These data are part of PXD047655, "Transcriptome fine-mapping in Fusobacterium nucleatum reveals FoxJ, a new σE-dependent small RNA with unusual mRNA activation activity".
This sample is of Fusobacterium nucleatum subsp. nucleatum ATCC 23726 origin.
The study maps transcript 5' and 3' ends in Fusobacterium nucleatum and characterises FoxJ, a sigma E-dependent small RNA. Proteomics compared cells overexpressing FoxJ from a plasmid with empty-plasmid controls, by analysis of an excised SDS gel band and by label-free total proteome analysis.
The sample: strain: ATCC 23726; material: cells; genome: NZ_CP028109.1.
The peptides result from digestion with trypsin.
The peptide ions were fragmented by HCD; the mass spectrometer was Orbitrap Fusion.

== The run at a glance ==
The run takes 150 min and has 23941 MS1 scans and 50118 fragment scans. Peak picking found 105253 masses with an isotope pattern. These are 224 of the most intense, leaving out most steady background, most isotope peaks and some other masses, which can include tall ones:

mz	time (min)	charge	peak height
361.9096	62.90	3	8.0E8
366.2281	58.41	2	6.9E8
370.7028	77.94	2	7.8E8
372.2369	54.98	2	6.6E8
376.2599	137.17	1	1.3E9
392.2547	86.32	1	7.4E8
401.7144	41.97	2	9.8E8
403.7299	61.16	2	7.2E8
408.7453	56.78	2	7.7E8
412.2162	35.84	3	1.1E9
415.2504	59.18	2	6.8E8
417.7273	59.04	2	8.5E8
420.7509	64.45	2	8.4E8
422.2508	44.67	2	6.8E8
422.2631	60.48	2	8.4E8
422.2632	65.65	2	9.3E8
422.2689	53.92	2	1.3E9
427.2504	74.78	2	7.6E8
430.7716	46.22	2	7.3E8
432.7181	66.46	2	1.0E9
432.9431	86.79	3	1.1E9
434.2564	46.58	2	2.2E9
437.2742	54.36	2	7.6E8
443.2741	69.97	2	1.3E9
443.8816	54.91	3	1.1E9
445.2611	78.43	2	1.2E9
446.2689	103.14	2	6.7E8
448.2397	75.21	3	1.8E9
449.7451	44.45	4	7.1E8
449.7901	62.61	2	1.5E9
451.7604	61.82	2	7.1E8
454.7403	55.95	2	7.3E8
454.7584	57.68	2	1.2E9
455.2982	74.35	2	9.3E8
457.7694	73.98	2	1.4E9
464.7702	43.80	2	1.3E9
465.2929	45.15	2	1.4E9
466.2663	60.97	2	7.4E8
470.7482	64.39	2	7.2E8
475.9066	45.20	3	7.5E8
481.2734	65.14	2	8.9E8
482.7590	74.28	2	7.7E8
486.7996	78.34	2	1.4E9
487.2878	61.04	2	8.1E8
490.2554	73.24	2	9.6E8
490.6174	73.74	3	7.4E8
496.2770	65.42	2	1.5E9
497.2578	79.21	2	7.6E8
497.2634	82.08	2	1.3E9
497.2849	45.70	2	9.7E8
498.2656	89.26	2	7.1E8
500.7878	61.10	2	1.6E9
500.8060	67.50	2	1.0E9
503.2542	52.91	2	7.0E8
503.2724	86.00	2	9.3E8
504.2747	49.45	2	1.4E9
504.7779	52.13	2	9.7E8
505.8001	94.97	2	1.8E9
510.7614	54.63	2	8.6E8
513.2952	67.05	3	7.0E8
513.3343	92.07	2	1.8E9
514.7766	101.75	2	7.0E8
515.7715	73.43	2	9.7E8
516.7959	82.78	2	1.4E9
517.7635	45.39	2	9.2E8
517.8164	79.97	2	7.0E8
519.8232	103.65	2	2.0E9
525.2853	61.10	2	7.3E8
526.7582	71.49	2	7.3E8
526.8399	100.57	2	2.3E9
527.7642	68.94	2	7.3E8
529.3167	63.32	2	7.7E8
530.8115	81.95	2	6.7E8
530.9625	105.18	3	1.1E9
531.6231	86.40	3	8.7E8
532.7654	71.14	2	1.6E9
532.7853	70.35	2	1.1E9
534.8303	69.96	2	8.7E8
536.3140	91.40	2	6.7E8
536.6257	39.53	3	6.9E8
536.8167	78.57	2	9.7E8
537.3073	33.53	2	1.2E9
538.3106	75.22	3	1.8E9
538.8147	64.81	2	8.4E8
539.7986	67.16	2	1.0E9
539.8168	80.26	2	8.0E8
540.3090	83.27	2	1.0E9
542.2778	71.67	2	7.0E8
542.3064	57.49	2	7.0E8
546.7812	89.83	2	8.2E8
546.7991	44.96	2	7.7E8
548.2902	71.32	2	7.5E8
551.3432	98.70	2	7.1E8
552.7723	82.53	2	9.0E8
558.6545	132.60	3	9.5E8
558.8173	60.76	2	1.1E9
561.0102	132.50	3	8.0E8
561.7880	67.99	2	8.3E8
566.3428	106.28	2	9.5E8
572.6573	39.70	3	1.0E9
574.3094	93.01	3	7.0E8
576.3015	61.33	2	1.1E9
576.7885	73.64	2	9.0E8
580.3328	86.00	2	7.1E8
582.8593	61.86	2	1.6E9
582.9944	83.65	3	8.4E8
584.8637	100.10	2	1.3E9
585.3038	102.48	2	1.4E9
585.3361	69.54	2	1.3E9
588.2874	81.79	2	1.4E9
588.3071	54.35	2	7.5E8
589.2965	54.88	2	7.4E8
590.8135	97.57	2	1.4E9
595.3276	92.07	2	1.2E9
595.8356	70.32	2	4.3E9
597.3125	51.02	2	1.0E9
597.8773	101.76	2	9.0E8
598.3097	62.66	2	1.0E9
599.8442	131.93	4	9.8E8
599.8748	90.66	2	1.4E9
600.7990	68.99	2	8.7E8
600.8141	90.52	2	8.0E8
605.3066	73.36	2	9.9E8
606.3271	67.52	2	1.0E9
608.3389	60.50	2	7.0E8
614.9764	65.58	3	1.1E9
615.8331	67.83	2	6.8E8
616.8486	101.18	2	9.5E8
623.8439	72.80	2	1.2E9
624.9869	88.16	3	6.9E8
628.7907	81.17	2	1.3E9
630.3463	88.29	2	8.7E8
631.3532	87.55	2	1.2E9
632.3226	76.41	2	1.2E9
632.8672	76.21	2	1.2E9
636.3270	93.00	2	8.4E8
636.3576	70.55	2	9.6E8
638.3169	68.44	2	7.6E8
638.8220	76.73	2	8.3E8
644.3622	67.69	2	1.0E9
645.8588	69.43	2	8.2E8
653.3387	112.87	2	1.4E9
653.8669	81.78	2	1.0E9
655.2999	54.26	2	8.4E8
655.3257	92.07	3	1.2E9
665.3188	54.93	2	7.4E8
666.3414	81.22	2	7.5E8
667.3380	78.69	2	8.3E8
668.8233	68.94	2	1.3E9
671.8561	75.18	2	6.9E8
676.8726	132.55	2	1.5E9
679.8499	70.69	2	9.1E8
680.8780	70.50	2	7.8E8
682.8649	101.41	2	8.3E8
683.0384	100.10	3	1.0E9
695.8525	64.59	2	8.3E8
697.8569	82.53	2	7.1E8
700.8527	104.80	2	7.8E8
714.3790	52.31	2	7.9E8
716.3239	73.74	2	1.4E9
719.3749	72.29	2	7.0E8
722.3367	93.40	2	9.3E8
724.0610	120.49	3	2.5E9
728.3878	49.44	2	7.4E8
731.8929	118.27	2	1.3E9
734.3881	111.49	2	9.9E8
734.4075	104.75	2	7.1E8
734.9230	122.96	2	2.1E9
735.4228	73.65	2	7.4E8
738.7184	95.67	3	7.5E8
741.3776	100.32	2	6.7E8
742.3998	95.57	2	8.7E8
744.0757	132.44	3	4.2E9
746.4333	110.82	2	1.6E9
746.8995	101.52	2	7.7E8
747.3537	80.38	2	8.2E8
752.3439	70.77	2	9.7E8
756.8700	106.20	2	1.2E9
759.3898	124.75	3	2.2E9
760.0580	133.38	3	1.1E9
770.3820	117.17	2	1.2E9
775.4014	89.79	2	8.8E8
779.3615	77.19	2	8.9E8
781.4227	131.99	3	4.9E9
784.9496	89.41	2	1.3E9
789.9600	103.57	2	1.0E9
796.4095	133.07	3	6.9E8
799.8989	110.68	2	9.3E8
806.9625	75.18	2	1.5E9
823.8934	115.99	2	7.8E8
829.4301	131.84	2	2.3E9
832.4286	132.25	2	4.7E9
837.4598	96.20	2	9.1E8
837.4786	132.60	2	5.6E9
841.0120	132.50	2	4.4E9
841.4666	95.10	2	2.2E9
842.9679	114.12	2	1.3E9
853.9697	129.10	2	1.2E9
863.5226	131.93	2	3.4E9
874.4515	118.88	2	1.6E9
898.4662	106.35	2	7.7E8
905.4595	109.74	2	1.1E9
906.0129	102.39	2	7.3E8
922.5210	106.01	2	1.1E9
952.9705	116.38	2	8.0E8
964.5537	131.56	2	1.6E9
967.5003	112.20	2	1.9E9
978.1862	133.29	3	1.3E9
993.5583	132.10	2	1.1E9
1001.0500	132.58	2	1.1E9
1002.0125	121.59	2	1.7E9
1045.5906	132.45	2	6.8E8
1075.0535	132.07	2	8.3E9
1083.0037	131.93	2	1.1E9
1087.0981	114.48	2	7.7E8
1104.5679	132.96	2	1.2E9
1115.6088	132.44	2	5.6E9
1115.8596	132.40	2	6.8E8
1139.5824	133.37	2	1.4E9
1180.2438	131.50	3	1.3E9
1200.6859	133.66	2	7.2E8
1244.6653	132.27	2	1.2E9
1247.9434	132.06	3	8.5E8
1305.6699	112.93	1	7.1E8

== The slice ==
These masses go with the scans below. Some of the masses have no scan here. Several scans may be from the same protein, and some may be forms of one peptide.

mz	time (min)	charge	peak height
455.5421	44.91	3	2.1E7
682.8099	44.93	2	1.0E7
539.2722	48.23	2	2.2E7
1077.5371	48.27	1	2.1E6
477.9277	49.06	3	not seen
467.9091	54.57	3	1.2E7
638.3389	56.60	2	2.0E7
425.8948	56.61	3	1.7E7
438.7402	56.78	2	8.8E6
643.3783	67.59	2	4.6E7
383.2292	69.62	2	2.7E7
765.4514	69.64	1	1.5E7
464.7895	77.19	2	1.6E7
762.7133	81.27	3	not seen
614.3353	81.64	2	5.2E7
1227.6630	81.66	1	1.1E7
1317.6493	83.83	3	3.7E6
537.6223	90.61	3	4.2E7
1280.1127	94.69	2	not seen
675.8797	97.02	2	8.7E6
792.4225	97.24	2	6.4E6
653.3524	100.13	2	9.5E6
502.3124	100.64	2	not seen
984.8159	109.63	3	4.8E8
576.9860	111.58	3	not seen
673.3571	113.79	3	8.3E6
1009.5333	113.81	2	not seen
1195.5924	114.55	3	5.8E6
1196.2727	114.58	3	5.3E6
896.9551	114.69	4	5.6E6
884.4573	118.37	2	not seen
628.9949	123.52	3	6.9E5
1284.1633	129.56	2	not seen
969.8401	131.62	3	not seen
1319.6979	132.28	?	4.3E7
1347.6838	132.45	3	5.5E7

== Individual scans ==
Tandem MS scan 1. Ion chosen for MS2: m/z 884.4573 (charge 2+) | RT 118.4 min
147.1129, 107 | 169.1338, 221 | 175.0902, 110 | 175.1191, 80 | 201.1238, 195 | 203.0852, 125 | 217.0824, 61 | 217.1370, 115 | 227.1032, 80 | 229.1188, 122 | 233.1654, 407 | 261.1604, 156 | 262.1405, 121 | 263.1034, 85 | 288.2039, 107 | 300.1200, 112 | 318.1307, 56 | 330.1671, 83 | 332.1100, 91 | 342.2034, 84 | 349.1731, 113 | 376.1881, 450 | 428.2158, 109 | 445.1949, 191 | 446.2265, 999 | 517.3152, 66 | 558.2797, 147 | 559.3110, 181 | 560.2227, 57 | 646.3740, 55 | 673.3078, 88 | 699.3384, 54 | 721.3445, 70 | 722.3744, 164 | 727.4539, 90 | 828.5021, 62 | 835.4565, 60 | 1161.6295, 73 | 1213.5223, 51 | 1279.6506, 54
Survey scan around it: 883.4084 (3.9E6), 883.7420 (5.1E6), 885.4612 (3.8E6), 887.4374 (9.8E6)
Peak annotations:
y1+: 147.11
int(DI-CO): 201.12
int(DT): 217.08
int(DI): 229.12
a2+: 233.17
b2+: 261.16
y2+: 262.14
int(FD): 263.10
int(PSD): 300.12
int(IDT): 330.17
int(DTD): 332.11
int(DLI): 342.20
y3+: 349.17
b3+: 376.19
y4-H2O+: 428.22
int(DIDT): 445.19
y4+: 446.23
y5+: 559.31
y6+: 722.37
y7+: 835.46
y11+: 1279.65
Proposed sequence: LFDIDTDLIYLPSDK, probability 0.99
Source protein: 3-dehydroquinate synthase (aroB, D5REB2)

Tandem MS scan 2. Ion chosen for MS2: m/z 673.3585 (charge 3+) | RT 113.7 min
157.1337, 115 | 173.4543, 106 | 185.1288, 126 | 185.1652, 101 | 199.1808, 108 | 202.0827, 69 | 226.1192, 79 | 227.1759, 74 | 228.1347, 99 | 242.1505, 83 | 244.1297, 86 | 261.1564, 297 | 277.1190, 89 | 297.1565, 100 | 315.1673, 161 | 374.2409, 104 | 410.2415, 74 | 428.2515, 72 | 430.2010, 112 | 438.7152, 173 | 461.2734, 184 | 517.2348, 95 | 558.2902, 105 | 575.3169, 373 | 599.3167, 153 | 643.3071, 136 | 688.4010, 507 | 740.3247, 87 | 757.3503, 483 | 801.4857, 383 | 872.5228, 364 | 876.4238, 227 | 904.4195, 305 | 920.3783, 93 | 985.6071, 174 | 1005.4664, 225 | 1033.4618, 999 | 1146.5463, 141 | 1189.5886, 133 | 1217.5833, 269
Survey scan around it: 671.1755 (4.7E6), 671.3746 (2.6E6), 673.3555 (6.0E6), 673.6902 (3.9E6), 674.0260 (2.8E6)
Peak annotations:
int(LA-CO): 157.13
int(LA): 185.13
int(LL-CO): 199.18
int(NS): 202.08
int(LL): 227.18
int(LN): 228.13
y2-NH3+: 244.13
y2+: 261.16
int(FE): 277.12
int(LNS-H2O): 297.16
int(LNS): 315.17
y3+: 374.24
y8-NH3++: 428.25
y4+: 461.27
b8++: 517.23
y5-NH3+: 558.29
y5+: 575.32
b5+: 643.31
y6+: 688.40
b6-NH3+: 740.32
b6+: 757.35
y7+: 801.49
y8+: 872.52
a7+: 876.42
b7+: 904.42
y9+: 985.61
a8+: 1005.47
b8+: 1033.46
b9+: 1146.55
a10+: 1189.59
b10+: 1217.58
Proposed sequence: IDREENFELALLNSLNK, probability 0.99
Source protein: ATP synthase, subunit C (ntpC, D5RFM9)

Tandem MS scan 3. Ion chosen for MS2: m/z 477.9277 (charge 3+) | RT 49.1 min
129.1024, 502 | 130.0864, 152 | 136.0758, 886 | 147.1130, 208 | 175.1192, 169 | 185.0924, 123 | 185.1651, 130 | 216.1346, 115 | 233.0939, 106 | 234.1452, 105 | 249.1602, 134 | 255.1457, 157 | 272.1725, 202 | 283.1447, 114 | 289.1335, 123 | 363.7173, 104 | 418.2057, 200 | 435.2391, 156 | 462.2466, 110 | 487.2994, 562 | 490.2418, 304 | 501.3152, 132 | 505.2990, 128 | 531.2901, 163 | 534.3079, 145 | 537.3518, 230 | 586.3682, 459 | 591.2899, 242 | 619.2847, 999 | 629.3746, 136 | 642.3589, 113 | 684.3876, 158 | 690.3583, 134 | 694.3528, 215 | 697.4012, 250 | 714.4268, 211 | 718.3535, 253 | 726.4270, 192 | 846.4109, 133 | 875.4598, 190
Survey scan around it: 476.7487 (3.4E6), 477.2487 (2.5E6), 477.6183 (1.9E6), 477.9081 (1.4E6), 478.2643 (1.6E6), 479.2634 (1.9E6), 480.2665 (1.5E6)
Peak annotations:
y1+: 175.12
int(SK): 216.13
y2-NH3+: 255.15
y2+: 272.17
a4+: 462.25
y4+: 487.30
b4+: 490.24
y5+: 586.37
a5+: 591.29
b5+: 619.28
a6+: 690.36
y6-NH3+: 697.40
y6+: 714.43
b6+: 718.35
b7+: 846.41
Proposed sequence: REGFEVQVSKPR, probability 0.99
Source protein: Large ribosomal subunit assembly factor BipA (typA, D5RAP1)
Probable co-eluting peptide: VIRPAM[+15.9949]VIVC[+57.0215]KK, charge 3, m/z 477.28; its peaks: y1+ 147.11, y3+ 435.24, y4+ 534.31, b5+ 537.35, b6+ 684.39

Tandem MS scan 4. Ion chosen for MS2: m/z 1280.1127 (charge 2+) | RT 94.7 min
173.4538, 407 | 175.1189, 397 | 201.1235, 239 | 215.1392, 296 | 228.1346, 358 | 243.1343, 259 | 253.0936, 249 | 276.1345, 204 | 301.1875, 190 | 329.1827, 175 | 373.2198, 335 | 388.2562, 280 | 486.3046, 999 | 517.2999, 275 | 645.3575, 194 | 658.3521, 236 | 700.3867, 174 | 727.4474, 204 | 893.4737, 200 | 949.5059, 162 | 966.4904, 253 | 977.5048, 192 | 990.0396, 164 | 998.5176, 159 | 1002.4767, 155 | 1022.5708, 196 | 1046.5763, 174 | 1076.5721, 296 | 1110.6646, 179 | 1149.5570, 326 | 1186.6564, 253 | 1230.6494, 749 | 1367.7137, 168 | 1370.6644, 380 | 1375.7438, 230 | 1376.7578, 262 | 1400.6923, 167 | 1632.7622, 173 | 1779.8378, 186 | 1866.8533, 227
Peak annotations:
y1+: 175.12
a4+: 301.19
b4+: 329.18
y3+: 373.22
y4+: 486.30
y6+: 658.35
y8+: 949.51
y16++: 1002.48
y11+: 1370.66
y13+: 1632.76
y14+: 1779.84
y15+: 1866.85
Proposed sequence: GTGILNHSFFDYEEYKGDIPTR, probability 0.99
Source protein: Large ribosomal subunit assembly factor BipA (typA, D5RAP1)

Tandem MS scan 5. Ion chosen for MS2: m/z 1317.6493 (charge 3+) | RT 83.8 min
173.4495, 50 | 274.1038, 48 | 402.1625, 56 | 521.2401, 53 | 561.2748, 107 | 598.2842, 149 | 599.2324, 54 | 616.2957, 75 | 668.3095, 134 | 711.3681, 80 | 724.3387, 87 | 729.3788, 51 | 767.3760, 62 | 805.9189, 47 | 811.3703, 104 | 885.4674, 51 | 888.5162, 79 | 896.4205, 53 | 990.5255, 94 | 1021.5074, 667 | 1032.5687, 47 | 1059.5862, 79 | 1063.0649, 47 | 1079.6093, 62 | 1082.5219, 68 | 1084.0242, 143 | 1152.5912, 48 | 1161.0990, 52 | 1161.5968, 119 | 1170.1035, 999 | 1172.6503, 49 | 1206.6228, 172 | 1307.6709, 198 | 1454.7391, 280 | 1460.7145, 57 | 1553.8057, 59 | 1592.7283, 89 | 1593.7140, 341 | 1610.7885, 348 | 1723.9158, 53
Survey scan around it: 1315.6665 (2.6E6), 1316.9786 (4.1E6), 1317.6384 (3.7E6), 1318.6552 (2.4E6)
Peak annotations: none made
Proposed sequence: no peptide assigned

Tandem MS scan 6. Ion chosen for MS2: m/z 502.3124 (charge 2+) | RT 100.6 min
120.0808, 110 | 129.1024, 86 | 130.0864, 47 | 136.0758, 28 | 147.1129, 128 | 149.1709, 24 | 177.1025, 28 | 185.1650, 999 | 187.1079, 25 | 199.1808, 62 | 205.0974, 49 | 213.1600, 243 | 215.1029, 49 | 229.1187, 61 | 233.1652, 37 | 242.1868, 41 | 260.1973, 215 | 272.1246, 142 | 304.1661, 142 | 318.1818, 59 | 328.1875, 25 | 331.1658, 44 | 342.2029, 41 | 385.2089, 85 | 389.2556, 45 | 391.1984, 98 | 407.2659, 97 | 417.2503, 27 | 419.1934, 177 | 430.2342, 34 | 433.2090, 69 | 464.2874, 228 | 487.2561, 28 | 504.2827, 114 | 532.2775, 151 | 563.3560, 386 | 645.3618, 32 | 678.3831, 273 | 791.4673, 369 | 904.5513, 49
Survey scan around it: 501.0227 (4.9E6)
Peak annotations:
immonium F: 120.08
y1-H2O+: 129.10
y1-NH3+: 130.09
y1+: 147.11
int(GF-CO): 177.10
a2+: 185.17
int(DV-CO): 187.11
int(GF): 205.10
b2+: 213.16
int(DV): 215.10
int(ID): 229.12
y2-H2O+: 242.19
y2+: 260.20
int(DVG): 272.12
int(VGF): 304.17
int(GFL): 318.18
int(IDV): 328.19
int(IID): 342.20
int(IDVG): 385.21
y3-H2O+: 389.26
y3+: 407.27
int(VGFL): 417.25
int(DVGF): 419.19
y4+: 464.29
y5+: 563.36
y6+: 678.38
y7+: 791.47
y8+: 904.55
Proposed sequence: VIIDVGFLK, probability 0.99
Source protein: 3-dehydroquinate synthase (aroB, D5REB2)

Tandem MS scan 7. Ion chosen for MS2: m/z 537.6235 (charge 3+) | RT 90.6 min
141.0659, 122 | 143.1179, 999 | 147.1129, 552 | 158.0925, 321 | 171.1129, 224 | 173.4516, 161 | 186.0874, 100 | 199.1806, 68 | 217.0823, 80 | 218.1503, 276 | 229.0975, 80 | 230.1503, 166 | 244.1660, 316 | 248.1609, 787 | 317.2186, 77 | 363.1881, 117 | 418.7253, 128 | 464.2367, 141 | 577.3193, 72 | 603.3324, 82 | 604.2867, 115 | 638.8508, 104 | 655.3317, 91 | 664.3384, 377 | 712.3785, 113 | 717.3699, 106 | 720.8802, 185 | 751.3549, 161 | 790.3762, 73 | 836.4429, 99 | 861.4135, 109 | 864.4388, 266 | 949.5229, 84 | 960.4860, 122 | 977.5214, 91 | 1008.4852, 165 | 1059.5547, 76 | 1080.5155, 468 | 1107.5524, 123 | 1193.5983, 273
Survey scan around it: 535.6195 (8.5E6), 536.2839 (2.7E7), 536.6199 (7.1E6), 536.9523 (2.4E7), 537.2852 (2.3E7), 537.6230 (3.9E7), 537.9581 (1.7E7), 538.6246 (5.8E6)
Peak annotations:
a2+: 143.12
y1+: 147.11
b2+: 171.11
int(TD): 217.08
y2-H2O+: 230.15
y2+: 248.16
y3+: 363.19
y4+: 464.24
y5+: 577.32
y11-H2O++: 655.33
y11++: 664.34
y12++: 720.88
Proposed sequence: GLIGFRNEFLTDTK, probability 0.99
Source protein: Large ribosomal subunit assembly factor BipA (typA, D5RAP1)

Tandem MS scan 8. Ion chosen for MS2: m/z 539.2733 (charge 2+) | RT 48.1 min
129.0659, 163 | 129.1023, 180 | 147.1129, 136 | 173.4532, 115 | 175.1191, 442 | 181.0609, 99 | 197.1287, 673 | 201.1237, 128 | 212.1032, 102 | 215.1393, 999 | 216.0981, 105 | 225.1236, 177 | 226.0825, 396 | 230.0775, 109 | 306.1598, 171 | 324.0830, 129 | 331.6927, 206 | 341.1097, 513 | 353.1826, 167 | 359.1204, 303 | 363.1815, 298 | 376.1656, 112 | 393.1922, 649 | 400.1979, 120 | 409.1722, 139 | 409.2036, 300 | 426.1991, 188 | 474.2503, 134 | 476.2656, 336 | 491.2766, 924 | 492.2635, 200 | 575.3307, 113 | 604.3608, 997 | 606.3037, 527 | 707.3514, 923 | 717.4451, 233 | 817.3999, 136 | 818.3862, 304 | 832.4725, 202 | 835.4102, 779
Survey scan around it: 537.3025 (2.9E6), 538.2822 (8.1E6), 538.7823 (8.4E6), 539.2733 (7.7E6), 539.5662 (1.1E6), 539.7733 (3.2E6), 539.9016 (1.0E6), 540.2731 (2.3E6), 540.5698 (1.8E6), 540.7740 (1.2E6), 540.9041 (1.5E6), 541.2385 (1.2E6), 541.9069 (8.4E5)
Peak annotations:
y1+: 175.12
a2+: 215.14
int(TN): 216.10
b2-H2O+: 225.12
y2+: 306.16
b3-H2O+: 353.18
y3-NH3+: 376.17
y3+: 393.19
y7-H2O++: 409.20
y4-H2O+: 474.25
y4+: 492.26
y5+: 606.30
y6+: 707.35
y7-H2O+: 817.40
y7-NH3+: 818.39
y7+: 835.41
Proposed sequence: EIQTNVSMR, probability 0.99
Source protein: Large ribosomal subunit assembly factor BipA (typA, D5RAP1)

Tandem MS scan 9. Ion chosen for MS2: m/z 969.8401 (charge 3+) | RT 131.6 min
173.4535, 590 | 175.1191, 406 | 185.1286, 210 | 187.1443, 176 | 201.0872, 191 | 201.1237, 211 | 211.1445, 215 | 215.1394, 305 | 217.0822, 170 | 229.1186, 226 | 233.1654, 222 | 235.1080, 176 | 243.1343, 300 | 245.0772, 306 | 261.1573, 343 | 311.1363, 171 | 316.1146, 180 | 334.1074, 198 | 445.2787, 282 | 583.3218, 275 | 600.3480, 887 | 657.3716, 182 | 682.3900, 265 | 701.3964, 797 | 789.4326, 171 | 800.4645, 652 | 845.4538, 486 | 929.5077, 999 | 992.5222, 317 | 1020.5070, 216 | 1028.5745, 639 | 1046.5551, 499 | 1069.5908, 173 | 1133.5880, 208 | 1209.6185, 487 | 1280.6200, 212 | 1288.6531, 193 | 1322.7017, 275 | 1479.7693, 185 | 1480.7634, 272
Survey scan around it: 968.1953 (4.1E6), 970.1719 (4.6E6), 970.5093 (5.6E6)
Peak annotations:
y1+: 175.12
int(AL): 185.13
int(TL-CO): 187.14
int(AE): 201.09
int(VT): 201.12
int(TL): 215.14
int(ED-CO): 217.08
int(LD): 229.12
int(LE): 243.13
int(ED): 245.08
int(AED): 316.11
y5-NH3+: 583.32
y5+: 600.35
y6+: 701.40
y7+: 800.46
y8+: 929.51
y9+: 1028.57
b9+: 1046.56
b10+: 1209.62
b11+: 1322.70
Proposed sequence: KFTLEQALDYIAEDELVEVTPTNIR, probability 0.90
Source protein: Large ribosomal subunit assembly factor BipA (typA, D5RAP1)

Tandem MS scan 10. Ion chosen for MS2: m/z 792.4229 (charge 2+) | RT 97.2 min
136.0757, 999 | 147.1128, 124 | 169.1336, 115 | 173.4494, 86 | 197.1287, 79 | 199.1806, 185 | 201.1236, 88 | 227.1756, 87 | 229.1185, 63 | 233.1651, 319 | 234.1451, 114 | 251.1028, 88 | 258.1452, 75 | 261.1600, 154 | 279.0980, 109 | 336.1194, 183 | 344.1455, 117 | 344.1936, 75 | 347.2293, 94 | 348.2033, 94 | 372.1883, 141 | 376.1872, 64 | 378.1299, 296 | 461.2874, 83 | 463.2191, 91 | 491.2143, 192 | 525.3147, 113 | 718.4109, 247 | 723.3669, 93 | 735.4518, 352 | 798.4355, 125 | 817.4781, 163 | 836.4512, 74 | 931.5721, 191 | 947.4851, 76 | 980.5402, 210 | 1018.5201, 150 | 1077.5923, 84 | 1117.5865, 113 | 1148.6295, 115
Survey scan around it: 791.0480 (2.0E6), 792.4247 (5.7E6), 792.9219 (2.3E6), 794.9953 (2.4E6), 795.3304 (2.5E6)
Peak annotations:
immonium Y: 136.08
y1+: 147.11
int(II-CO): 199.18
int(IS): 201.12
int(II): 227.18
int(DI): 229.12
a2+: 233.17
y2+: 234.15
b2+: 261.16
int(DDI): 344.15
y3+: 347.23
int(GSNI): 372.19
b3+: 376.19
int(FDD): 378.13
a4+: 463.22
b4+: 491.21
y7+: 718.41
y8+: 817.48
y9+: 980.54
Proposed sequence: IFDDIYVGSNIISK, probability 0.99
Source protein: 3-dehydroquinate synthase (aroB, D5REB2)
Probable co-eluting peptide: DGYVALQLGFDEKK, charge 2, m/z 791.92; its peaks: b3+ 336.12, y6+ 723.37, y7+ 836.45, y9+ 1077.59, y10+ 1148.63

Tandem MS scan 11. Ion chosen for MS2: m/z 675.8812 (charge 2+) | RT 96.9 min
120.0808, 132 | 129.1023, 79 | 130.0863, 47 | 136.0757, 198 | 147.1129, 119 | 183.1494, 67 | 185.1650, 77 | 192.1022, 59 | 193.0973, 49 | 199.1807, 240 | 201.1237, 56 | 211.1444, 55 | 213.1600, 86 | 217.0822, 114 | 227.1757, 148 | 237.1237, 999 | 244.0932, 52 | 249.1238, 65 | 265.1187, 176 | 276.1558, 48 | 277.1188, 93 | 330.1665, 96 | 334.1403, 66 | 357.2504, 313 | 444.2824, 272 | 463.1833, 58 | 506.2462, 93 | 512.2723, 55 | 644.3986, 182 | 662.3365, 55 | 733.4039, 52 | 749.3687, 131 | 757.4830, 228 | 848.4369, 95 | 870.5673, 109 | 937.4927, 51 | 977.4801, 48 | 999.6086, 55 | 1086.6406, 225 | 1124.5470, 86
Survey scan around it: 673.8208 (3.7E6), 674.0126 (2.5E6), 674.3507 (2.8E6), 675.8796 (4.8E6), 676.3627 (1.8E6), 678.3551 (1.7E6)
Peak annotations:
y1-H2O+: 129.10
y1-NH3+: 130.09
immonium Y: 136.08
y1+: 147.11
int(PI-CO): 183.15
int(LS): 201.12
int(PI): 211.14
int(SE): 217.08
a2+: 237.12
b2+: 265.12
int(SEI): 330.17
b3-H2O+: 334.14
y3+: 357.25
y4+: 444.28
b4-H2O+: 463.18
y6+: 644.40
y7+: 757.48
y8+: 870.57
y9+: 999.61
y10+: 1086.64
Proposed sequence: TYSEILSISPIK, probability 0.99
Source protein: ATP synthase, subunit C (ntpC, D5RFM9)
Probable co-eluting peptide: ILFEVSGVTEEK, charge 2, m/z 675.86; its peaks: b2+ 227.18, y2+ 276.16, y4+ 506.25, y6+ 662.34, y7+ 749.37, y8+ 848.44, y9+ 977.48, y10+ 1124.55

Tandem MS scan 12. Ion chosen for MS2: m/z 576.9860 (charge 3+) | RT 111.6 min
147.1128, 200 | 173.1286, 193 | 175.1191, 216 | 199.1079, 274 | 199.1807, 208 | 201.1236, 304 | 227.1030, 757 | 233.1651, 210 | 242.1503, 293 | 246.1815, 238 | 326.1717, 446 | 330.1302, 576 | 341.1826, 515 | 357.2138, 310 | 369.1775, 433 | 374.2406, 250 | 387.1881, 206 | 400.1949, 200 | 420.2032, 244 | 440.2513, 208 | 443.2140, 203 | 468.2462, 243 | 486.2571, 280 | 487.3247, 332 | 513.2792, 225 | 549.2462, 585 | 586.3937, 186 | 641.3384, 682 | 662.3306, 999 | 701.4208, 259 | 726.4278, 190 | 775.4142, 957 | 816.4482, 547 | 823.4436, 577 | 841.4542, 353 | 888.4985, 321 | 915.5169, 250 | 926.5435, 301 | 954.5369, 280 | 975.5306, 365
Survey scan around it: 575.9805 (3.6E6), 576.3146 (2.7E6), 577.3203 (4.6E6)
Peak annotations:
int(LS-CO): 173.13
y1+: 175.12
int(LS): 201.12
int(LQ): 242.15
b4+: 400.19
y3+: 420.20
b5+: 513.28
y4+: 549.25
b6+: 641.34
y5+: 662.33
y6+: 775.41
b8-H2O+: 823.44
b8+: 841.45
y7+: 888.50
a9+: 926.54
b9+: 954.54
y8+: 975.53
Proposed sequence: GRGELQLSILLENMR, probability 0.99
Source protein: Large ribosomal subunit assembly factor BipA (typA, D5RAP1)
Probable co-eluting peptide: EGSLVPEVVDDVIQVK, charge 3, m/z 575.98; its peaks: y1+ 147.11, y2+ 246.18, y3+ 374.24, b4+ 387.19, b5+ 486.26, y4+ 487.32, y5+ 586.39, y6+ 701.42, y7+ 816.45, y8+ 915.52

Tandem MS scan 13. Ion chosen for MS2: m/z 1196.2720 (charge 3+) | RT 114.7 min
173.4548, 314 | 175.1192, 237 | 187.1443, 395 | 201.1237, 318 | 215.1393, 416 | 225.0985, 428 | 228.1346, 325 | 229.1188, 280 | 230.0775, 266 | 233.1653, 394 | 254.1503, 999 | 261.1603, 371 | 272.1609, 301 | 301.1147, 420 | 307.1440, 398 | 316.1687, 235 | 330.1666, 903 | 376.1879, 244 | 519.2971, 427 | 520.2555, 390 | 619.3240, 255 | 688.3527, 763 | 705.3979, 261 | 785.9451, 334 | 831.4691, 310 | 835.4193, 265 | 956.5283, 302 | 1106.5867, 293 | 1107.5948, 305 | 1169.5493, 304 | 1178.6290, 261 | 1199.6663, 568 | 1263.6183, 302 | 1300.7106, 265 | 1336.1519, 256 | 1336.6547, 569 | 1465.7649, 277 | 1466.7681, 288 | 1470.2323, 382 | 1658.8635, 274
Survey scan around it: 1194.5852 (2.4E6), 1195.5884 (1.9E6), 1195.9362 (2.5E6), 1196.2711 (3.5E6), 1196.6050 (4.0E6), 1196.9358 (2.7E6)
Peak annotations:
b3-H2O+: 254.15
b3+: 272.16
y2+: 307.14
int(FLD): 376.19
y4+: 520.26
y5+: 619.32
y7+: 831.47
b23++: 1263.62
y23++: 1336.65
y26++: 1470.23
Proposed sequence: GTLFLDPGIPVYEGMIVGEHN[+0.9840]RENDLVVNVC[+57.0215]K as its M+1 isotope, probability 0.40; else GTLFLDPGIPVYEGMIVGEHNRENDLVVNVC[+57.0215]K as its M+2 isotope, probability 0.25; else GTLFLDPGIPVYEGMIVGEHNREN[+0.9840]DLVVNVC[+57.0215]K as its M+1 isotope, probability 0.20
Source protein: Large ribosomal subunit assembly factor BipA (typA, D5RAP1)

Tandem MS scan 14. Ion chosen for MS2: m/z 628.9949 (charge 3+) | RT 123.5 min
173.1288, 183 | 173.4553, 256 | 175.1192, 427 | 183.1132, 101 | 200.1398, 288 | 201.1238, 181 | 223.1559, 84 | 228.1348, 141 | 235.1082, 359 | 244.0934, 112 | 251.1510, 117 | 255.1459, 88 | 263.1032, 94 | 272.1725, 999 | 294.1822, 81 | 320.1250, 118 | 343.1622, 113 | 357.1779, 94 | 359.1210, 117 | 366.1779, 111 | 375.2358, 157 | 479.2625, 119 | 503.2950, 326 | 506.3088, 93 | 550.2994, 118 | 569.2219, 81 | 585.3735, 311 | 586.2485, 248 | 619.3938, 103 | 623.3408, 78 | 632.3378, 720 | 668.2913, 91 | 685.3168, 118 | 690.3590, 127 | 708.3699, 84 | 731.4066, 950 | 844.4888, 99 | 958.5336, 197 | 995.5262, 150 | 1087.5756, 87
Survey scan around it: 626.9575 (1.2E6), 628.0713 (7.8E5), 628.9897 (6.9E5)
Peak annotations:
int(SI-CO): 173.13
y1+: 175.12
int(SI-H2O): 183.11
a2+: 200.14
int(SI): 201.12
b2+: 228.13
int(NE): 244.09
b3+: 343.16
int(LEN): 357.18
int(DNE): 359.12
y3+: 375.24
y4+: 503.30
b5-NH3+: 569.22
b5+: 586.25
y5+: 632.34
b6-NH3+: 668.29
b6+: 685.32
y6+: 731.41
y7+: 844.49
y8+: 958.53
y9+: 1087.58
Proposed sequence: NLDNEVLENIVEQSIR, probability 0.99
Source protein: 3-dehydroquinate synthase (aroB, D5REB2)

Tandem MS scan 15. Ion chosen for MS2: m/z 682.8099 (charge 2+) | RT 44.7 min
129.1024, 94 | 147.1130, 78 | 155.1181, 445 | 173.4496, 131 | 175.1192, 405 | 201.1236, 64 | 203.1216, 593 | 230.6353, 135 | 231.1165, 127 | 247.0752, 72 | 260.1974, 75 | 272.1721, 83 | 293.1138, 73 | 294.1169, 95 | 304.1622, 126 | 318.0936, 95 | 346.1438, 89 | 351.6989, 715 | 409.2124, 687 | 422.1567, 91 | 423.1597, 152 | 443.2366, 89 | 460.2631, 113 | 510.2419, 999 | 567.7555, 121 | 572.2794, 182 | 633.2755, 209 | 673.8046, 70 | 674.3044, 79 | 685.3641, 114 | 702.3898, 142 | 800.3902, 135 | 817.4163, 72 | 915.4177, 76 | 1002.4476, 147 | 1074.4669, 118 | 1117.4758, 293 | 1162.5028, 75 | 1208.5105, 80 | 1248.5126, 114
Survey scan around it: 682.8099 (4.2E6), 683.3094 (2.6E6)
Peak annotations:
y1+: 175.12
a2+: 203.12
b2+: 231.12
int(MD): 247.08
y2+: 304.16
int(DSD): 318.09
b3+: 346.14
y5++: 351.70
y6++: 409.21
y3-NH3+: 443.24
y3+: 460.26
y8++: 510.24
y9++: 567.76
y4-NH3+: 572.28
y10++: 633.28
prec-H2O++: 673.80
prec-H2O++ 13C: 674.30
y5-NH3+: 685.36
y5+: 702.39
y6-NH3+: 800.39
y6+: 817.42
y7-NH3+: 915.42
y8-NH3+: 1002.45
y9-NH3+: 1117.48
y10-NH3+: 1248.51
Proposed sequence: VMDSDDIERER, probability 0.99
Source protein: Large ribosomal subunit assembly factor BipA (typA, D5RAP1)

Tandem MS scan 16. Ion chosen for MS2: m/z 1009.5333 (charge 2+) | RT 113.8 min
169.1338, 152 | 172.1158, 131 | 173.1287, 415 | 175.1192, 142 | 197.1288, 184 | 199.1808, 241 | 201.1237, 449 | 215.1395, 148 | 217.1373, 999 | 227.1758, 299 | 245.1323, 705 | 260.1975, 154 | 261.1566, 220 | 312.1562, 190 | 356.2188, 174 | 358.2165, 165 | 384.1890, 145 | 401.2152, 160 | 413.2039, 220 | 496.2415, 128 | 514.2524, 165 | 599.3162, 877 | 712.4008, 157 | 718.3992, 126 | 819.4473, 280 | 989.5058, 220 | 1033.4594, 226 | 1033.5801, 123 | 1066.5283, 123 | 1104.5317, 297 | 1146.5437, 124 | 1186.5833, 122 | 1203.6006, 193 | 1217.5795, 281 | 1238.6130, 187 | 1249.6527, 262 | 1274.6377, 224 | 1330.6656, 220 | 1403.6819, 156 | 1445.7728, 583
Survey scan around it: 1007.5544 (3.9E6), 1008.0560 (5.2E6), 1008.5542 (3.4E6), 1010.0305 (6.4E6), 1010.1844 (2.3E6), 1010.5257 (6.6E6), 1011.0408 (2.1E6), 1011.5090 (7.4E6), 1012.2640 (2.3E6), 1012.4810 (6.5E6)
The same neutral mass as scan 2, in a different charge state and at about the same time. Recurring here: scan 2's b8+, b9+, b10+ and y2+.
Peak annotations:
a2+: 201.12
y2+: 261.16
b8+: 1033.46
b9+: 1146.54
b10+: 1217.58
b11+: 1330.67
Proposed sequence: IDREENFELALLNSLNK, probability 0.90
Source protein: ATP synthase, subunit C (ntpC, D5RFM9)

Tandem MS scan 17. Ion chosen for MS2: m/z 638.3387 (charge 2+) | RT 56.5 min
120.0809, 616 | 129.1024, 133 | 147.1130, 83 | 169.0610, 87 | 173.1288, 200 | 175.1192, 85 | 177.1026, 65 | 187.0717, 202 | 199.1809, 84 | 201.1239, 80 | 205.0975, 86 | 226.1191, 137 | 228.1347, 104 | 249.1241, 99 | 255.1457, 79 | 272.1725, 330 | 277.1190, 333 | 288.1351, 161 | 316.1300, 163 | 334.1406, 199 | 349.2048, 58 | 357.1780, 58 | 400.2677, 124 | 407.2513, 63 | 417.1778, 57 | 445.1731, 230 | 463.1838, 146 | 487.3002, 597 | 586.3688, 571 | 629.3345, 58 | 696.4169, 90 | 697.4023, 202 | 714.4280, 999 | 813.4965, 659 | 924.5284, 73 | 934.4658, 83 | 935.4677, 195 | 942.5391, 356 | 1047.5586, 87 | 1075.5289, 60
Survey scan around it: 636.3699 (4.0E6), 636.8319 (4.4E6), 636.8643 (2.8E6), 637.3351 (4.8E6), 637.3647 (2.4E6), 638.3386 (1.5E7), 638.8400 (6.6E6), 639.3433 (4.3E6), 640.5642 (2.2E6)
Relative to scan 3, this peptide measures about 156.10 Da lighter. Recurring here: that scan's y1+, y2+, y4+, y5+ and y6+. Shifted by that mass: that scan's b4+ to 334.14 (b3+ here), b5+ to 463.18 (b4+ here).
Peak annotations:
immonium F: 120.08
b2-H2O+: 169.06
y1+: 175.12
int(GF-CO): 177.10
b2+: 187.07
int(GF): 205.10
int(VQ): 228.13
int(FE-CO): 249.12
y2-NH3+: 255.15
y2+: 272.17
int(FE): 277.12
b3-H2O+: 316.13
b3+: 334.14
y6-NH3++: 349.20
int(EVQ): 357.18
y3+: 400.27
y7++: 407.25
b4-H2O+: 445.17
b4+: 463.18
y4+: 487.30
y5+: 586.37
prec-H2O++: 629.33
y6-H2O+: 696.42
y6-NH3+: 697.40
y6+: 714.43
y7+: 813.50
y8-H2O+: 924.53
y8+: 942.54
Proposed sequence: EGFEVQVSKPR, probability 0.99
Source protein: Large ribosomal subunit assembly factor BipA (typA, D5RAP1)

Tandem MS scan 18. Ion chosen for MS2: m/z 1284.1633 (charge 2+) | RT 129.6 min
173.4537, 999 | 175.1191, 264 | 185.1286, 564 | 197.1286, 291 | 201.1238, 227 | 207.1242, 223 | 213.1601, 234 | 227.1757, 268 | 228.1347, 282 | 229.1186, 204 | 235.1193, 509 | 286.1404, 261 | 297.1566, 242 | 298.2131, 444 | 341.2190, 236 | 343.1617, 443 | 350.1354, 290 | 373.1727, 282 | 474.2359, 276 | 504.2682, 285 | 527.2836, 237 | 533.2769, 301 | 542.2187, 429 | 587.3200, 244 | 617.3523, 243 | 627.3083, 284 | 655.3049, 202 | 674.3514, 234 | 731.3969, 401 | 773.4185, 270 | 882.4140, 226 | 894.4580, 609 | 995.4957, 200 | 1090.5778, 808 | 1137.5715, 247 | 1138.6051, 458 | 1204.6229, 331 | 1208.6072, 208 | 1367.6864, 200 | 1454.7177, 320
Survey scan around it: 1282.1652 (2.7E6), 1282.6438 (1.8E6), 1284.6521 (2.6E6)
Peak annotations:
b2+: 185.13
int(VGE): 286.14
b3+: 298.21
int(NLL): 341.22
y3-H2O+: 373.17
int(YNPV): 474.24
y4+: 504.27
int(PVYNL): 587.32
y5+: 617.35
y6+: 731.40
y7+: 894.46
y9+: 1090.58
y10+: 1204.62
y11+: 1367.69
y12+: 1454.72
Proposed sequence: LAIVGETGMGALSYNPVYNLLEDK, probability 0.90
Source protein: HipA domain protein (HMPREF0397_1250, D5RDG5)

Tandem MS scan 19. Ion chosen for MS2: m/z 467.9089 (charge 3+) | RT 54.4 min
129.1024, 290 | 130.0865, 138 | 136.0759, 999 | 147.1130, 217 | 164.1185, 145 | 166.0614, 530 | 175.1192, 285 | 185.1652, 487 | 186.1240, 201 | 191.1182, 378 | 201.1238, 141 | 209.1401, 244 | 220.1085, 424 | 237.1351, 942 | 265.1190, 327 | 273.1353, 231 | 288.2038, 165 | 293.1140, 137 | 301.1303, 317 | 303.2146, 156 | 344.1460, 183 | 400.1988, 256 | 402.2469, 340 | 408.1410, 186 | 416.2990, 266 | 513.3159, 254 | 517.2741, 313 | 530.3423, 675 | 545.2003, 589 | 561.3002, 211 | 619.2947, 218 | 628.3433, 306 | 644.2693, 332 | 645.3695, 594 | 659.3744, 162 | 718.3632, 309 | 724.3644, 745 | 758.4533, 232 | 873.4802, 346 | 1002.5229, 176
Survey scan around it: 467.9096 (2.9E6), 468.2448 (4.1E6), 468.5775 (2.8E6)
Peak annotations:
y1-H2O+: 129.10
y1-NH3+: 130.09
immonium Y: 136.08
y1+: 147.11
a2+: 209.14
b2+: 237.14
int(YE-CO): 265.12
int(HY-CO): 273.14
int(YE): 293.11
int(HY): 301.13
y2+: 303.21
int(DLD): 344.15
b3+: 400.20
int(YED): 408.14
y3+: 416.30
y4-NH3+: 513.32
y4+: 530.34
int(HYED): 545.20
y5-NH3+: 628.34
b5+: 644.27
y5+: 645.37
y6+: 758.45
y7+: 873.48
y8+: 1002.52
Proposed sequence: VHYEDLDNLRK, probability 0.99
Source protein: ATP synthase, subunit C (ntpC, D5RFM9)

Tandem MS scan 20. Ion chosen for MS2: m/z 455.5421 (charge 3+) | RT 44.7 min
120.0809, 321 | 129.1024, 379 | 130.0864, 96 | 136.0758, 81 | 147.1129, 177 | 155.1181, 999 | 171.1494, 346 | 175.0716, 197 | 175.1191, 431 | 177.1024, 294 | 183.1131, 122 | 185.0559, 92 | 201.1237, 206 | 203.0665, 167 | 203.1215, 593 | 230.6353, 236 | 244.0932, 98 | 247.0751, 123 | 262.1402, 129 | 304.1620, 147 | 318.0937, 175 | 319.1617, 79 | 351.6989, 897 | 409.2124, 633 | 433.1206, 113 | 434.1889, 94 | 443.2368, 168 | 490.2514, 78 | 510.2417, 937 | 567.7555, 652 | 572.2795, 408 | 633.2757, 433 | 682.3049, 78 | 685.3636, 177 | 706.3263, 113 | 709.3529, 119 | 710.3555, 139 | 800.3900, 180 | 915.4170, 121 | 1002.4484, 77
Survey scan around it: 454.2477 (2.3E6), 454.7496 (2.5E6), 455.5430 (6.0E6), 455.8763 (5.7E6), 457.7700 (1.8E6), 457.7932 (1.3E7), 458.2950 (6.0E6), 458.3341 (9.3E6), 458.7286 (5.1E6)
The same neutral mass as scan 15, at another charge and at about the same time. Recurring here: scan 15's y1+, y2+, y5++, y6++, y8++, y9++ and y10++.
Peak annotations:
int(DS-CO): 175.07
y1+: 175.12
int(DS-H2O): 185.06
int(DS): 203.07
a2+: 203.12
y3++: 230.64
int(MD): 247.08
y2+: 304.16
int(DSD): 318.09
y5++: 351.70
y6++: 409.21
int(DSDD): 433.12
y3-NH3+: 443.24
y8++: 510.24
y9++: 567.76
y4-NH3+: 572.28
y10++: 633.28
y5-NH3+: 685.36
y6-NH3+: 800.39
y7-NH3+: 915.42
y8-NH3+: 1002.45
Proposed sequence: VMDSDDIERER, probability 0.99
Source protein: Large ribosomal subunit assembly factor BipA (typA, D5RAP1)

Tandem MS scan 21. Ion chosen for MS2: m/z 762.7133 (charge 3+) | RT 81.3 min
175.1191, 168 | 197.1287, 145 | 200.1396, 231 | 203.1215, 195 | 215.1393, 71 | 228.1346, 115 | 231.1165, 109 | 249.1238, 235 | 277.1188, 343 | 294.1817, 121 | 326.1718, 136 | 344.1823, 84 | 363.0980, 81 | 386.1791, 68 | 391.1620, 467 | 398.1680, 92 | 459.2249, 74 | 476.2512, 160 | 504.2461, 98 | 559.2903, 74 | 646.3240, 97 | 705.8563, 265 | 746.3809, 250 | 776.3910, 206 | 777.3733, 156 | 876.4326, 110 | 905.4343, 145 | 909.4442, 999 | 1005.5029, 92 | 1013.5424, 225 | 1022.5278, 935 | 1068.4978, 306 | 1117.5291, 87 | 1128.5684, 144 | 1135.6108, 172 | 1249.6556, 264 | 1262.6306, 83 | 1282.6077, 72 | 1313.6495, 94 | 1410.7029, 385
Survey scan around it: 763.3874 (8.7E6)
Peak annotations:
b2+: 200.14
y2+: 294.18
int(PGQD): 398.17
b5+: 559.29
b6+: 646.32
y12++: 705.86
y13-H2O++: 746.38
b8+: 876.43
y8+: 1013.54
y9+: 1128.57
y11+: 1313.65
y12+: 1410.70
Proposed sequence: KAEMVSMVPGQDGYTRLEFK, probability 0.90
Source protein: Large ribosomal subunit assembly factor BipA (typA, D5RAP1)
Probable co-eluting peptide: FENIIYNNTLER, charge 2, m/z 763.38; its peaks: y1+ 175.12, b2+ 277.12, b3+ 391.16, b4+ 504.25, y7+ 909.44, y8+ 1022.53, y9+ 1135.61, y10+ 1249.66

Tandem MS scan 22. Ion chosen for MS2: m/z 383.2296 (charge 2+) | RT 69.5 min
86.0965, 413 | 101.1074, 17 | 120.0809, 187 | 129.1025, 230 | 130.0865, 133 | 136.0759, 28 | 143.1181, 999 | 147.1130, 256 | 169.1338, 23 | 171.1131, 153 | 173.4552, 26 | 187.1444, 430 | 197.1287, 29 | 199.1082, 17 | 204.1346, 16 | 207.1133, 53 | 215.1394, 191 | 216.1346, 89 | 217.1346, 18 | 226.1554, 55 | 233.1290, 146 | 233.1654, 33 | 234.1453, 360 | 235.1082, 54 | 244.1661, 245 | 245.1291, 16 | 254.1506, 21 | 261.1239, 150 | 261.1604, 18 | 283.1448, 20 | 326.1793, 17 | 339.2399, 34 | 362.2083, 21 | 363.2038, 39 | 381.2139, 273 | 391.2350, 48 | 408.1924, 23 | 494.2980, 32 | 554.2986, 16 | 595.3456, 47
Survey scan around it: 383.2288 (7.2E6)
Peak annotations:
immonium L/I: 86.10
immonium K: 101.11
immonium F: 120.08
y1-H2O+: 129.10
y1-NH3+: 130.09
a2+: 143.12
y1+: 147.11
b2+: 171.11
int(IT-CO): 187.14
int(IT-H2O): 197.13
int(FS-CO): 207.11
int(IT): 215.14
y2-H2O+: 216.13
int(IF-CO): 233.17
y2+: 234.15
int(FS): 235.11
a3+: 244.17
b3-H2O+: 254.15
int(IF): 261.16
int(TIF): 362.21
y3-H2O+: 363.20
y3+: 381.21
y4+: 494.30
y5+: 595.35
Proposed sequence: GITIFSK, probability 0.99
Source protein: Large ribosomal subunit assembly factor BipA (typA, D5RAP1)

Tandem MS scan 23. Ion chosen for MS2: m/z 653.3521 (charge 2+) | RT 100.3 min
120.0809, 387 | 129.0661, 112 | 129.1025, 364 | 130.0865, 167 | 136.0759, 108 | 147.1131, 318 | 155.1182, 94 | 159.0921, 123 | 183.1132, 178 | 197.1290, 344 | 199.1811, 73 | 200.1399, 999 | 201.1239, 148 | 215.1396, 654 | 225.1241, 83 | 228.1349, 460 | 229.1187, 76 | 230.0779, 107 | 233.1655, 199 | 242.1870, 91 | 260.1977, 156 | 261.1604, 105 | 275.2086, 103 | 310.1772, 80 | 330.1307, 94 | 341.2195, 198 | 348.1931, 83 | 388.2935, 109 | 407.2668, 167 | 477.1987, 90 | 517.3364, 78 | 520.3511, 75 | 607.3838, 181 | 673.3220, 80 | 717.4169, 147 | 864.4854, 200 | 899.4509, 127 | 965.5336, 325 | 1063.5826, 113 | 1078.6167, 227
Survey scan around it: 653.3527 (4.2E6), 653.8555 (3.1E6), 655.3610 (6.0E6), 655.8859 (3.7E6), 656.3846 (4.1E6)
Peak annotations:
immonium F: 120.08
y1-H2O+: 129.10
y1-NH3+: 130.09
y1+: 147.11
a2+: 215.14
b2-H2O+: 225.12
y2-H2O+: 242.19
y2+: 260.20
int(SLF): 348.19
y3+: 407.27
y4+: 520.35
y5+: 607.38
b8+: 899.45
y9+: 1063.58
Proposed sequence: EINDNLSLFIK, probability 0.90
Source protein: 3-dehydroquinate synthase (aroB, D5REB2)
Probable co-eluting peptide: NLLTFAEELKK, charge 2, m/z 653.38; its peaks: b2+ 228.13, y2+ 275.21, b3+ 341.22, y3+ 388.29, y4+ 517.34, y6+ 717.42, y7+ 864.49, y8+ 965.53, y9+ 1078.62

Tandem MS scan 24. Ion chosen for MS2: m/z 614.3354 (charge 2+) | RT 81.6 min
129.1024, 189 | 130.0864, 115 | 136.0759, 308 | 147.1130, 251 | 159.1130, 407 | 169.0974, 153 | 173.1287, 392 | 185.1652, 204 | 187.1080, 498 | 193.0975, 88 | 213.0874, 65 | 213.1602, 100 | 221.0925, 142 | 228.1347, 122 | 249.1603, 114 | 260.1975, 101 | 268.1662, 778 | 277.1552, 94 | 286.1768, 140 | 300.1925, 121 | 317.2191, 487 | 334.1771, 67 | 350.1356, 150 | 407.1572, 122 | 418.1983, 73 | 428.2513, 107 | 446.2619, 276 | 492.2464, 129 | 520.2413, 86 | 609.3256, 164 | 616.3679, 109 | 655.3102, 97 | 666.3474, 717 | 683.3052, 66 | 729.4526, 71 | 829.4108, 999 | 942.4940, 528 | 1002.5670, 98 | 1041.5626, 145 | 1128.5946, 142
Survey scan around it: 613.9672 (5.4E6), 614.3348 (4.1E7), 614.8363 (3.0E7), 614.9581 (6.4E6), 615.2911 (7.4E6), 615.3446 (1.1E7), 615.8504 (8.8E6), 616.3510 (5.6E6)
Peak annotations:
y1-H2O+: 129.10
y1-NH3+: 130.09
immonium Y: 136.08
y1+: 147.11
a2+: 159.11
b2-H2O+: 169.10
int(VL-CO): 185.17
b2+: 187.11
int(YG-CO): 193.10
int(VL): 213.16
int(YG): 221.09
int(LY-CO): 249.16
y2+: 260.20
b3-H2O+: 268.17
int(LY): 277.16
b3+: 286.18
y3-NH3+: 300.19
y3+: 317.22
int(LYG): 334.18
int(GYE): 350.14
int(GYEG): 407.16
y4-H2O+: 428.25
y4+: 446.26
y5+: 609.33
y6+: 666.35
y7+: 829.41
y8+: 942.49
y9+: 1041.56
y10+: 1128.59
Proposed sequence: VSVLYGYEGLK, probability 0.99
Source protein: Large ribosomal subunit assembly factor BipA (typA, D5RAP1)

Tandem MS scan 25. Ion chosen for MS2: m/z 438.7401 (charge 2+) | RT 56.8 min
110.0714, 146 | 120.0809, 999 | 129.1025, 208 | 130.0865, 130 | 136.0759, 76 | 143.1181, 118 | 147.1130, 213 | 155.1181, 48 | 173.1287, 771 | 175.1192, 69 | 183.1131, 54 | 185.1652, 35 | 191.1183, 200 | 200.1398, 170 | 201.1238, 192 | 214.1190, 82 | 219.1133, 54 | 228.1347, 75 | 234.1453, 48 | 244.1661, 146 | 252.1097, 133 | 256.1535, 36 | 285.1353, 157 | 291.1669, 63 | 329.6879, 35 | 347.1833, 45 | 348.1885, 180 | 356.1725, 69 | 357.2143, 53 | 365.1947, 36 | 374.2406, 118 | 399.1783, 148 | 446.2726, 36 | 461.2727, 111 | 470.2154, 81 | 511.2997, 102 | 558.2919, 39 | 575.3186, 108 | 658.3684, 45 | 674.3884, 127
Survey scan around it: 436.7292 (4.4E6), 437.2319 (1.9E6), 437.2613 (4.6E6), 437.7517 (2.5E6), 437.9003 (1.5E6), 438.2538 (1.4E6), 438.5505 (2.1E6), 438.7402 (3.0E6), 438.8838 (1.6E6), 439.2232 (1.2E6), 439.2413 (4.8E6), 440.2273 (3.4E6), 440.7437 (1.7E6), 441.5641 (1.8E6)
Peak annotations:
immonium H: 110.07
immonium F: 120.08
y1-H2O+: 129.10
y1-NH3+: 130.09
y1+: 147.11
a2+: 191.12
b2+: 219.11
y4++: 256.15
y5++: 329.69
int(AFH): 356.17
y3-NH3+: 357.21
int(HNI): 365.19
y3+: 374.24
int(FHN): 399.18
int(AFHN): 470.22
y4+: 511.30
y5+: 658.37
Proposed sequence: FAFHNIK, probability 0.99
Source protein: ATP synthase, subunit C (ntpC, D5RFM9)

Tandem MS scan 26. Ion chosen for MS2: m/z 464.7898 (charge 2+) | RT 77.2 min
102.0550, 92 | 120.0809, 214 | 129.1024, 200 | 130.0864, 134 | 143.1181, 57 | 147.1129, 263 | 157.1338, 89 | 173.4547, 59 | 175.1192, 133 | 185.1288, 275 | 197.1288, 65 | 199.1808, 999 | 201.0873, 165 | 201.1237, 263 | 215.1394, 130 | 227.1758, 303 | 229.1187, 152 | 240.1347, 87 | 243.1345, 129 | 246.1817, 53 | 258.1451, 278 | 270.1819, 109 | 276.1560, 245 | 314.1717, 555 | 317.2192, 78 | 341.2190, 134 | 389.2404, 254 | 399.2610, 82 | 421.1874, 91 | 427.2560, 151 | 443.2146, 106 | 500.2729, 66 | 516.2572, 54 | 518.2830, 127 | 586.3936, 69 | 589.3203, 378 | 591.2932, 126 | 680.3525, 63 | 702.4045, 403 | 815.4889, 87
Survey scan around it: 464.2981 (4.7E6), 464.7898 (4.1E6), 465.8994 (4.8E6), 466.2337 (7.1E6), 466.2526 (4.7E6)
Peak annotations:
immonium E: 102.06
y1-H2O+: 129.10
y1-NH3+: 130.09
y1+: 147.11
int(IA-CO): 157.13
int(IA): 185.13
a2+: 199.18
int(AE): 201.09
int(EI-CO): 215.14
b2+: 227.18
int(EI): 243.13
y2-H2O+: 258.15
y2+: 276.16
int(IAE): 314.17
y3+: 389.24
int(LIAE): 427.26
int(AEIE): 443.21
y4-H2O+: 500.27
y4+: 518.28
y5+: 589.32
y6+: 702.40
y7+: 815.49
Proposed sequence: LLIAEIEK, probability 0.98
Source protein: 3-dehydroquinate synthase (aroB, D5REB2)

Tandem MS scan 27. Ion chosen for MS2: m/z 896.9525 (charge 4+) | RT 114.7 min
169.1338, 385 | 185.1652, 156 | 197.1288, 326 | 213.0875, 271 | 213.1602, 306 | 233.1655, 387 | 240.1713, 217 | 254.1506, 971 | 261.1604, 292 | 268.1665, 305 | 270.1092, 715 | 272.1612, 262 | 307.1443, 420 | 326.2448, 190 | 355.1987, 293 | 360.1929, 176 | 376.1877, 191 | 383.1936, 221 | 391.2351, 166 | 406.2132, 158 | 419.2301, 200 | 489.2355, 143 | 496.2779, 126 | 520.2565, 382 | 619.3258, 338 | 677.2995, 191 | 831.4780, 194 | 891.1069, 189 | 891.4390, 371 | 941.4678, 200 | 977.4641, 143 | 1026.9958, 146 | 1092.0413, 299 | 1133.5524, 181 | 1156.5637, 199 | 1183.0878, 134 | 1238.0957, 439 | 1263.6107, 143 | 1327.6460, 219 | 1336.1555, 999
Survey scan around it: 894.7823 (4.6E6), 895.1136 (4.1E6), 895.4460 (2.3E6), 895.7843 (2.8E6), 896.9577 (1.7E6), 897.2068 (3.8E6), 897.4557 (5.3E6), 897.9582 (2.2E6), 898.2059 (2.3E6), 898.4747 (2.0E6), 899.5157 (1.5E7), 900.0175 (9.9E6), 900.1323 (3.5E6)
Peak annotations:
int(PV-CO): 169.13
int(IV-CO): 185.17
int(PV): 197.13
int(DP): 213.09
int(IV): 213.16
int(LF-CO): 233.17
b3-H2O+: 254.15
int(LF): 261.16
int(PGI): 268.17
int(DPG): 270.11
b3+: 272.16
y2+: 307.14
int(PVY): 360.19
int(FLD): 376.19
int(LDPG): 383.19
a4+: 391.24
y3+: 406.21
b4+: 419.23
int(PVYE): 489.24
y4+: 520.26
y5+: 619.33
int(PVYEGM): 677.30
y7+: 831.48
y23+++: 891.11
y23+++ 13C: 891.44
y16++: 941.47
y19++: 1092.04
y20++: 1156.56
y21++: 1238.10
y23-NH3++: 1327.65
y23++: 1336.16
Proposed sequence: GTLFLDPGIPVYEGMIVGEHNRENDLVVNVC[+57.0215]K, probability 0.90
Source protein: Large ribosomal subunit assembly factor BipA (typA, D5RAP1)

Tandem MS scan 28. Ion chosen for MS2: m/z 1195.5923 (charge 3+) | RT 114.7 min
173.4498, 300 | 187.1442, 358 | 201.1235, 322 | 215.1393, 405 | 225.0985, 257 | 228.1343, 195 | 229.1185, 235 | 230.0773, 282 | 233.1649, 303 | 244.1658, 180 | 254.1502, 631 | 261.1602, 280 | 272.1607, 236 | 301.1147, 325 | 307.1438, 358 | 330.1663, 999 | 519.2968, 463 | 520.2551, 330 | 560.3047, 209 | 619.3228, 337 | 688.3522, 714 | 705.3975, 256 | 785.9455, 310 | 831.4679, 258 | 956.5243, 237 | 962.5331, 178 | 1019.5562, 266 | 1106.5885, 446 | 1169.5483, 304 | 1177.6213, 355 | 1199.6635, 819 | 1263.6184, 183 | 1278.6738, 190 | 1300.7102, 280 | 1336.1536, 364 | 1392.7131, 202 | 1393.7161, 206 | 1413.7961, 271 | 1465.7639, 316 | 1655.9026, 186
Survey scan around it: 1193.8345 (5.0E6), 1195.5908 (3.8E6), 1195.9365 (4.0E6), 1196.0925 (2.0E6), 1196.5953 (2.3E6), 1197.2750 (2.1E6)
The same neutral mass as scan 27, at another charge and at about the same time. Shared peaks include scan 27's b3+, y2+, y4+, y5+ and y23++.
Peak annotations:
a3+: 244.17
b3-H2O+: 254.15
b3+: 272.16
y2+: 307.14
y4+: 520.26
y5+: 619.32
y23++: 1336.15
Proposed sequence: GTLFLDPGIPVYEGMIVGEHNRENDLVVNVC[+57.0215]K, probability 0.60
Source protein: Large ribosomal subunit assembly factor BipA (typA, D5RAP1), if the peptide is right
Probable co-eluting peptide: TIDIYDFENTASGGSLSVGMLAK, charge 2, m/z 1195.09; its peaks: b2+ 215.14, b3+ 330.17, y5+ 519.30, y7+ 705.40, y10+ 962.53, y11+ 1019.56, y12+ 1106.59, y13+ 1177.62, y14+ 1278.67, y15+ 1392.71

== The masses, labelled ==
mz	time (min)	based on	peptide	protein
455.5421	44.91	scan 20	VMDSDDIERER	typA
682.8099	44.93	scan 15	VMDSDDIERER	typA
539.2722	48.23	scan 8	EIQTNVSMR	typA
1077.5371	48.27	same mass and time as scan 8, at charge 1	EIQTNVSMR	typA
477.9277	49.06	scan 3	REGFEVQVSKPR	typA
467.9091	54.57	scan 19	VHYEDLDNLRK	ntpC
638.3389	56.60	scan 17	EGFEVQVSKPR	typA
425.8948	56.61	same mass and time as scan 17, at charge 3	EGFEVQVSKPR	typA
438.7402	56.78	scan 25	FAFHNIK	ntpC
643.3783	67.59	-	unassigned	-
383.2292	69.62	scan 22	GITIFSK	typA
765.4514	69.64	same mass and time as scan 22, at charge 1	GITIFSK	typA
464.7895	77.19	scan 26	LLIAEIEK	aroB
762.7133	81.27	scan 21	KAEMVSMVPGQDGYTRLEFK	typA
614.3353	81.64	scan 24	VSVLYGYEGLK	typA
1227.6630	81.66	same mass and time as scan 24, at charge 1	VSVLYGYEGLK	typA
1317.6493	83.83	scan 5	unassigned	-
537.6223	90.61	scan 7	GLIGFRNEFLTDTK	typA
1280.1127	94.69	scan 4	GTGILNHSFFDYEEYKGDIPTR	typA
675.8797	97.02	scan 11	TYSEILSISPIK	ntpC
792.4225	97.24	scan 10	IFDDIYVGSNIISK	aroB
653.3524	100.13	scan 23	EINDNLSLFIK	aroB
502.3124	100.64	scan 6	VIIDVGFLK	aroB
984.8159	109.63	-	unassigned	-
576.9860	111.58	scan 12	GRGELQLSILLENMR	typA
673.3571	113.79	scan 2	IDREENFELALLNSLNK	ntpC
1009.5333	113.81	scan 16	IDREENFELALLNSLNK	ntpC
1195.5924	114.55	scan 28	GTLFLDPGIPVYEGMIVGEHNRENDLVVNVC[+57.0215]K (uncertain)	typA, if the peptide is right
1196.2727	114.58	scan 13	GTLFLDPGIPVYEGMIVGEHN[+0.9840]RENDLVVNVC[+57.0215]K as its M+1 isotope (uncertain)	typA
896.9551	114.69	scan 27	GTLFLDPGIPVYEGMIVGEHNRENDLVVNVC[+57.0215]K	typA
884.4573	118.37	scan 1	LFDIDTDLIYLPSDK	aroB
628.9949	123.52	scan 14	NLDNEVLENIVEQSIR	aroB
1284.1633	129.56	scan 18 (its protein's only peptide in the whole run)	LAIVGETGMGALSYNPVYNLLEDK	HipA domain protein (D5RDG5) (rests on one peptide)
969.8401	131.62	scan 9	KFTLEQALDYIAEDELVEVTPTNIR	typA
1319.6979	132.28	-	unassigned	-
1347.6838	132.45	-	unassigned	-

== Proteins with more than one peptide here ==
- Scans 1, 6, 10, 14, 23 and 26: 6 peptides of 3-dehydroquinate synthase (aroB, D5REB2). These scans cover residues 4-17, 153-161, 200-215, 290-304, 366-373 and 598-608 of its 664 residues.
- Scans 2, 11, 16, 19 and 25: 4 peptides of ATP synthase, subunit C (ntpC, D5RFM9). These scans cover residues 54-82, 92-98 and 117-127 of its 333 residues.
- Scans 3, 4, 7, 8, 9, 12, 13, 15, 17, 20, 21, 22, 24 and 27: 12 peptides of Large ribosomal subunit assembly factor BipA (typA, D5RAP1). These scans cover residues 42-59, 251-261, 338-346, 360-386, 423-442, 447-482, 507-538 and 561-585 of its 605 residues. Scan 28 may belong here too.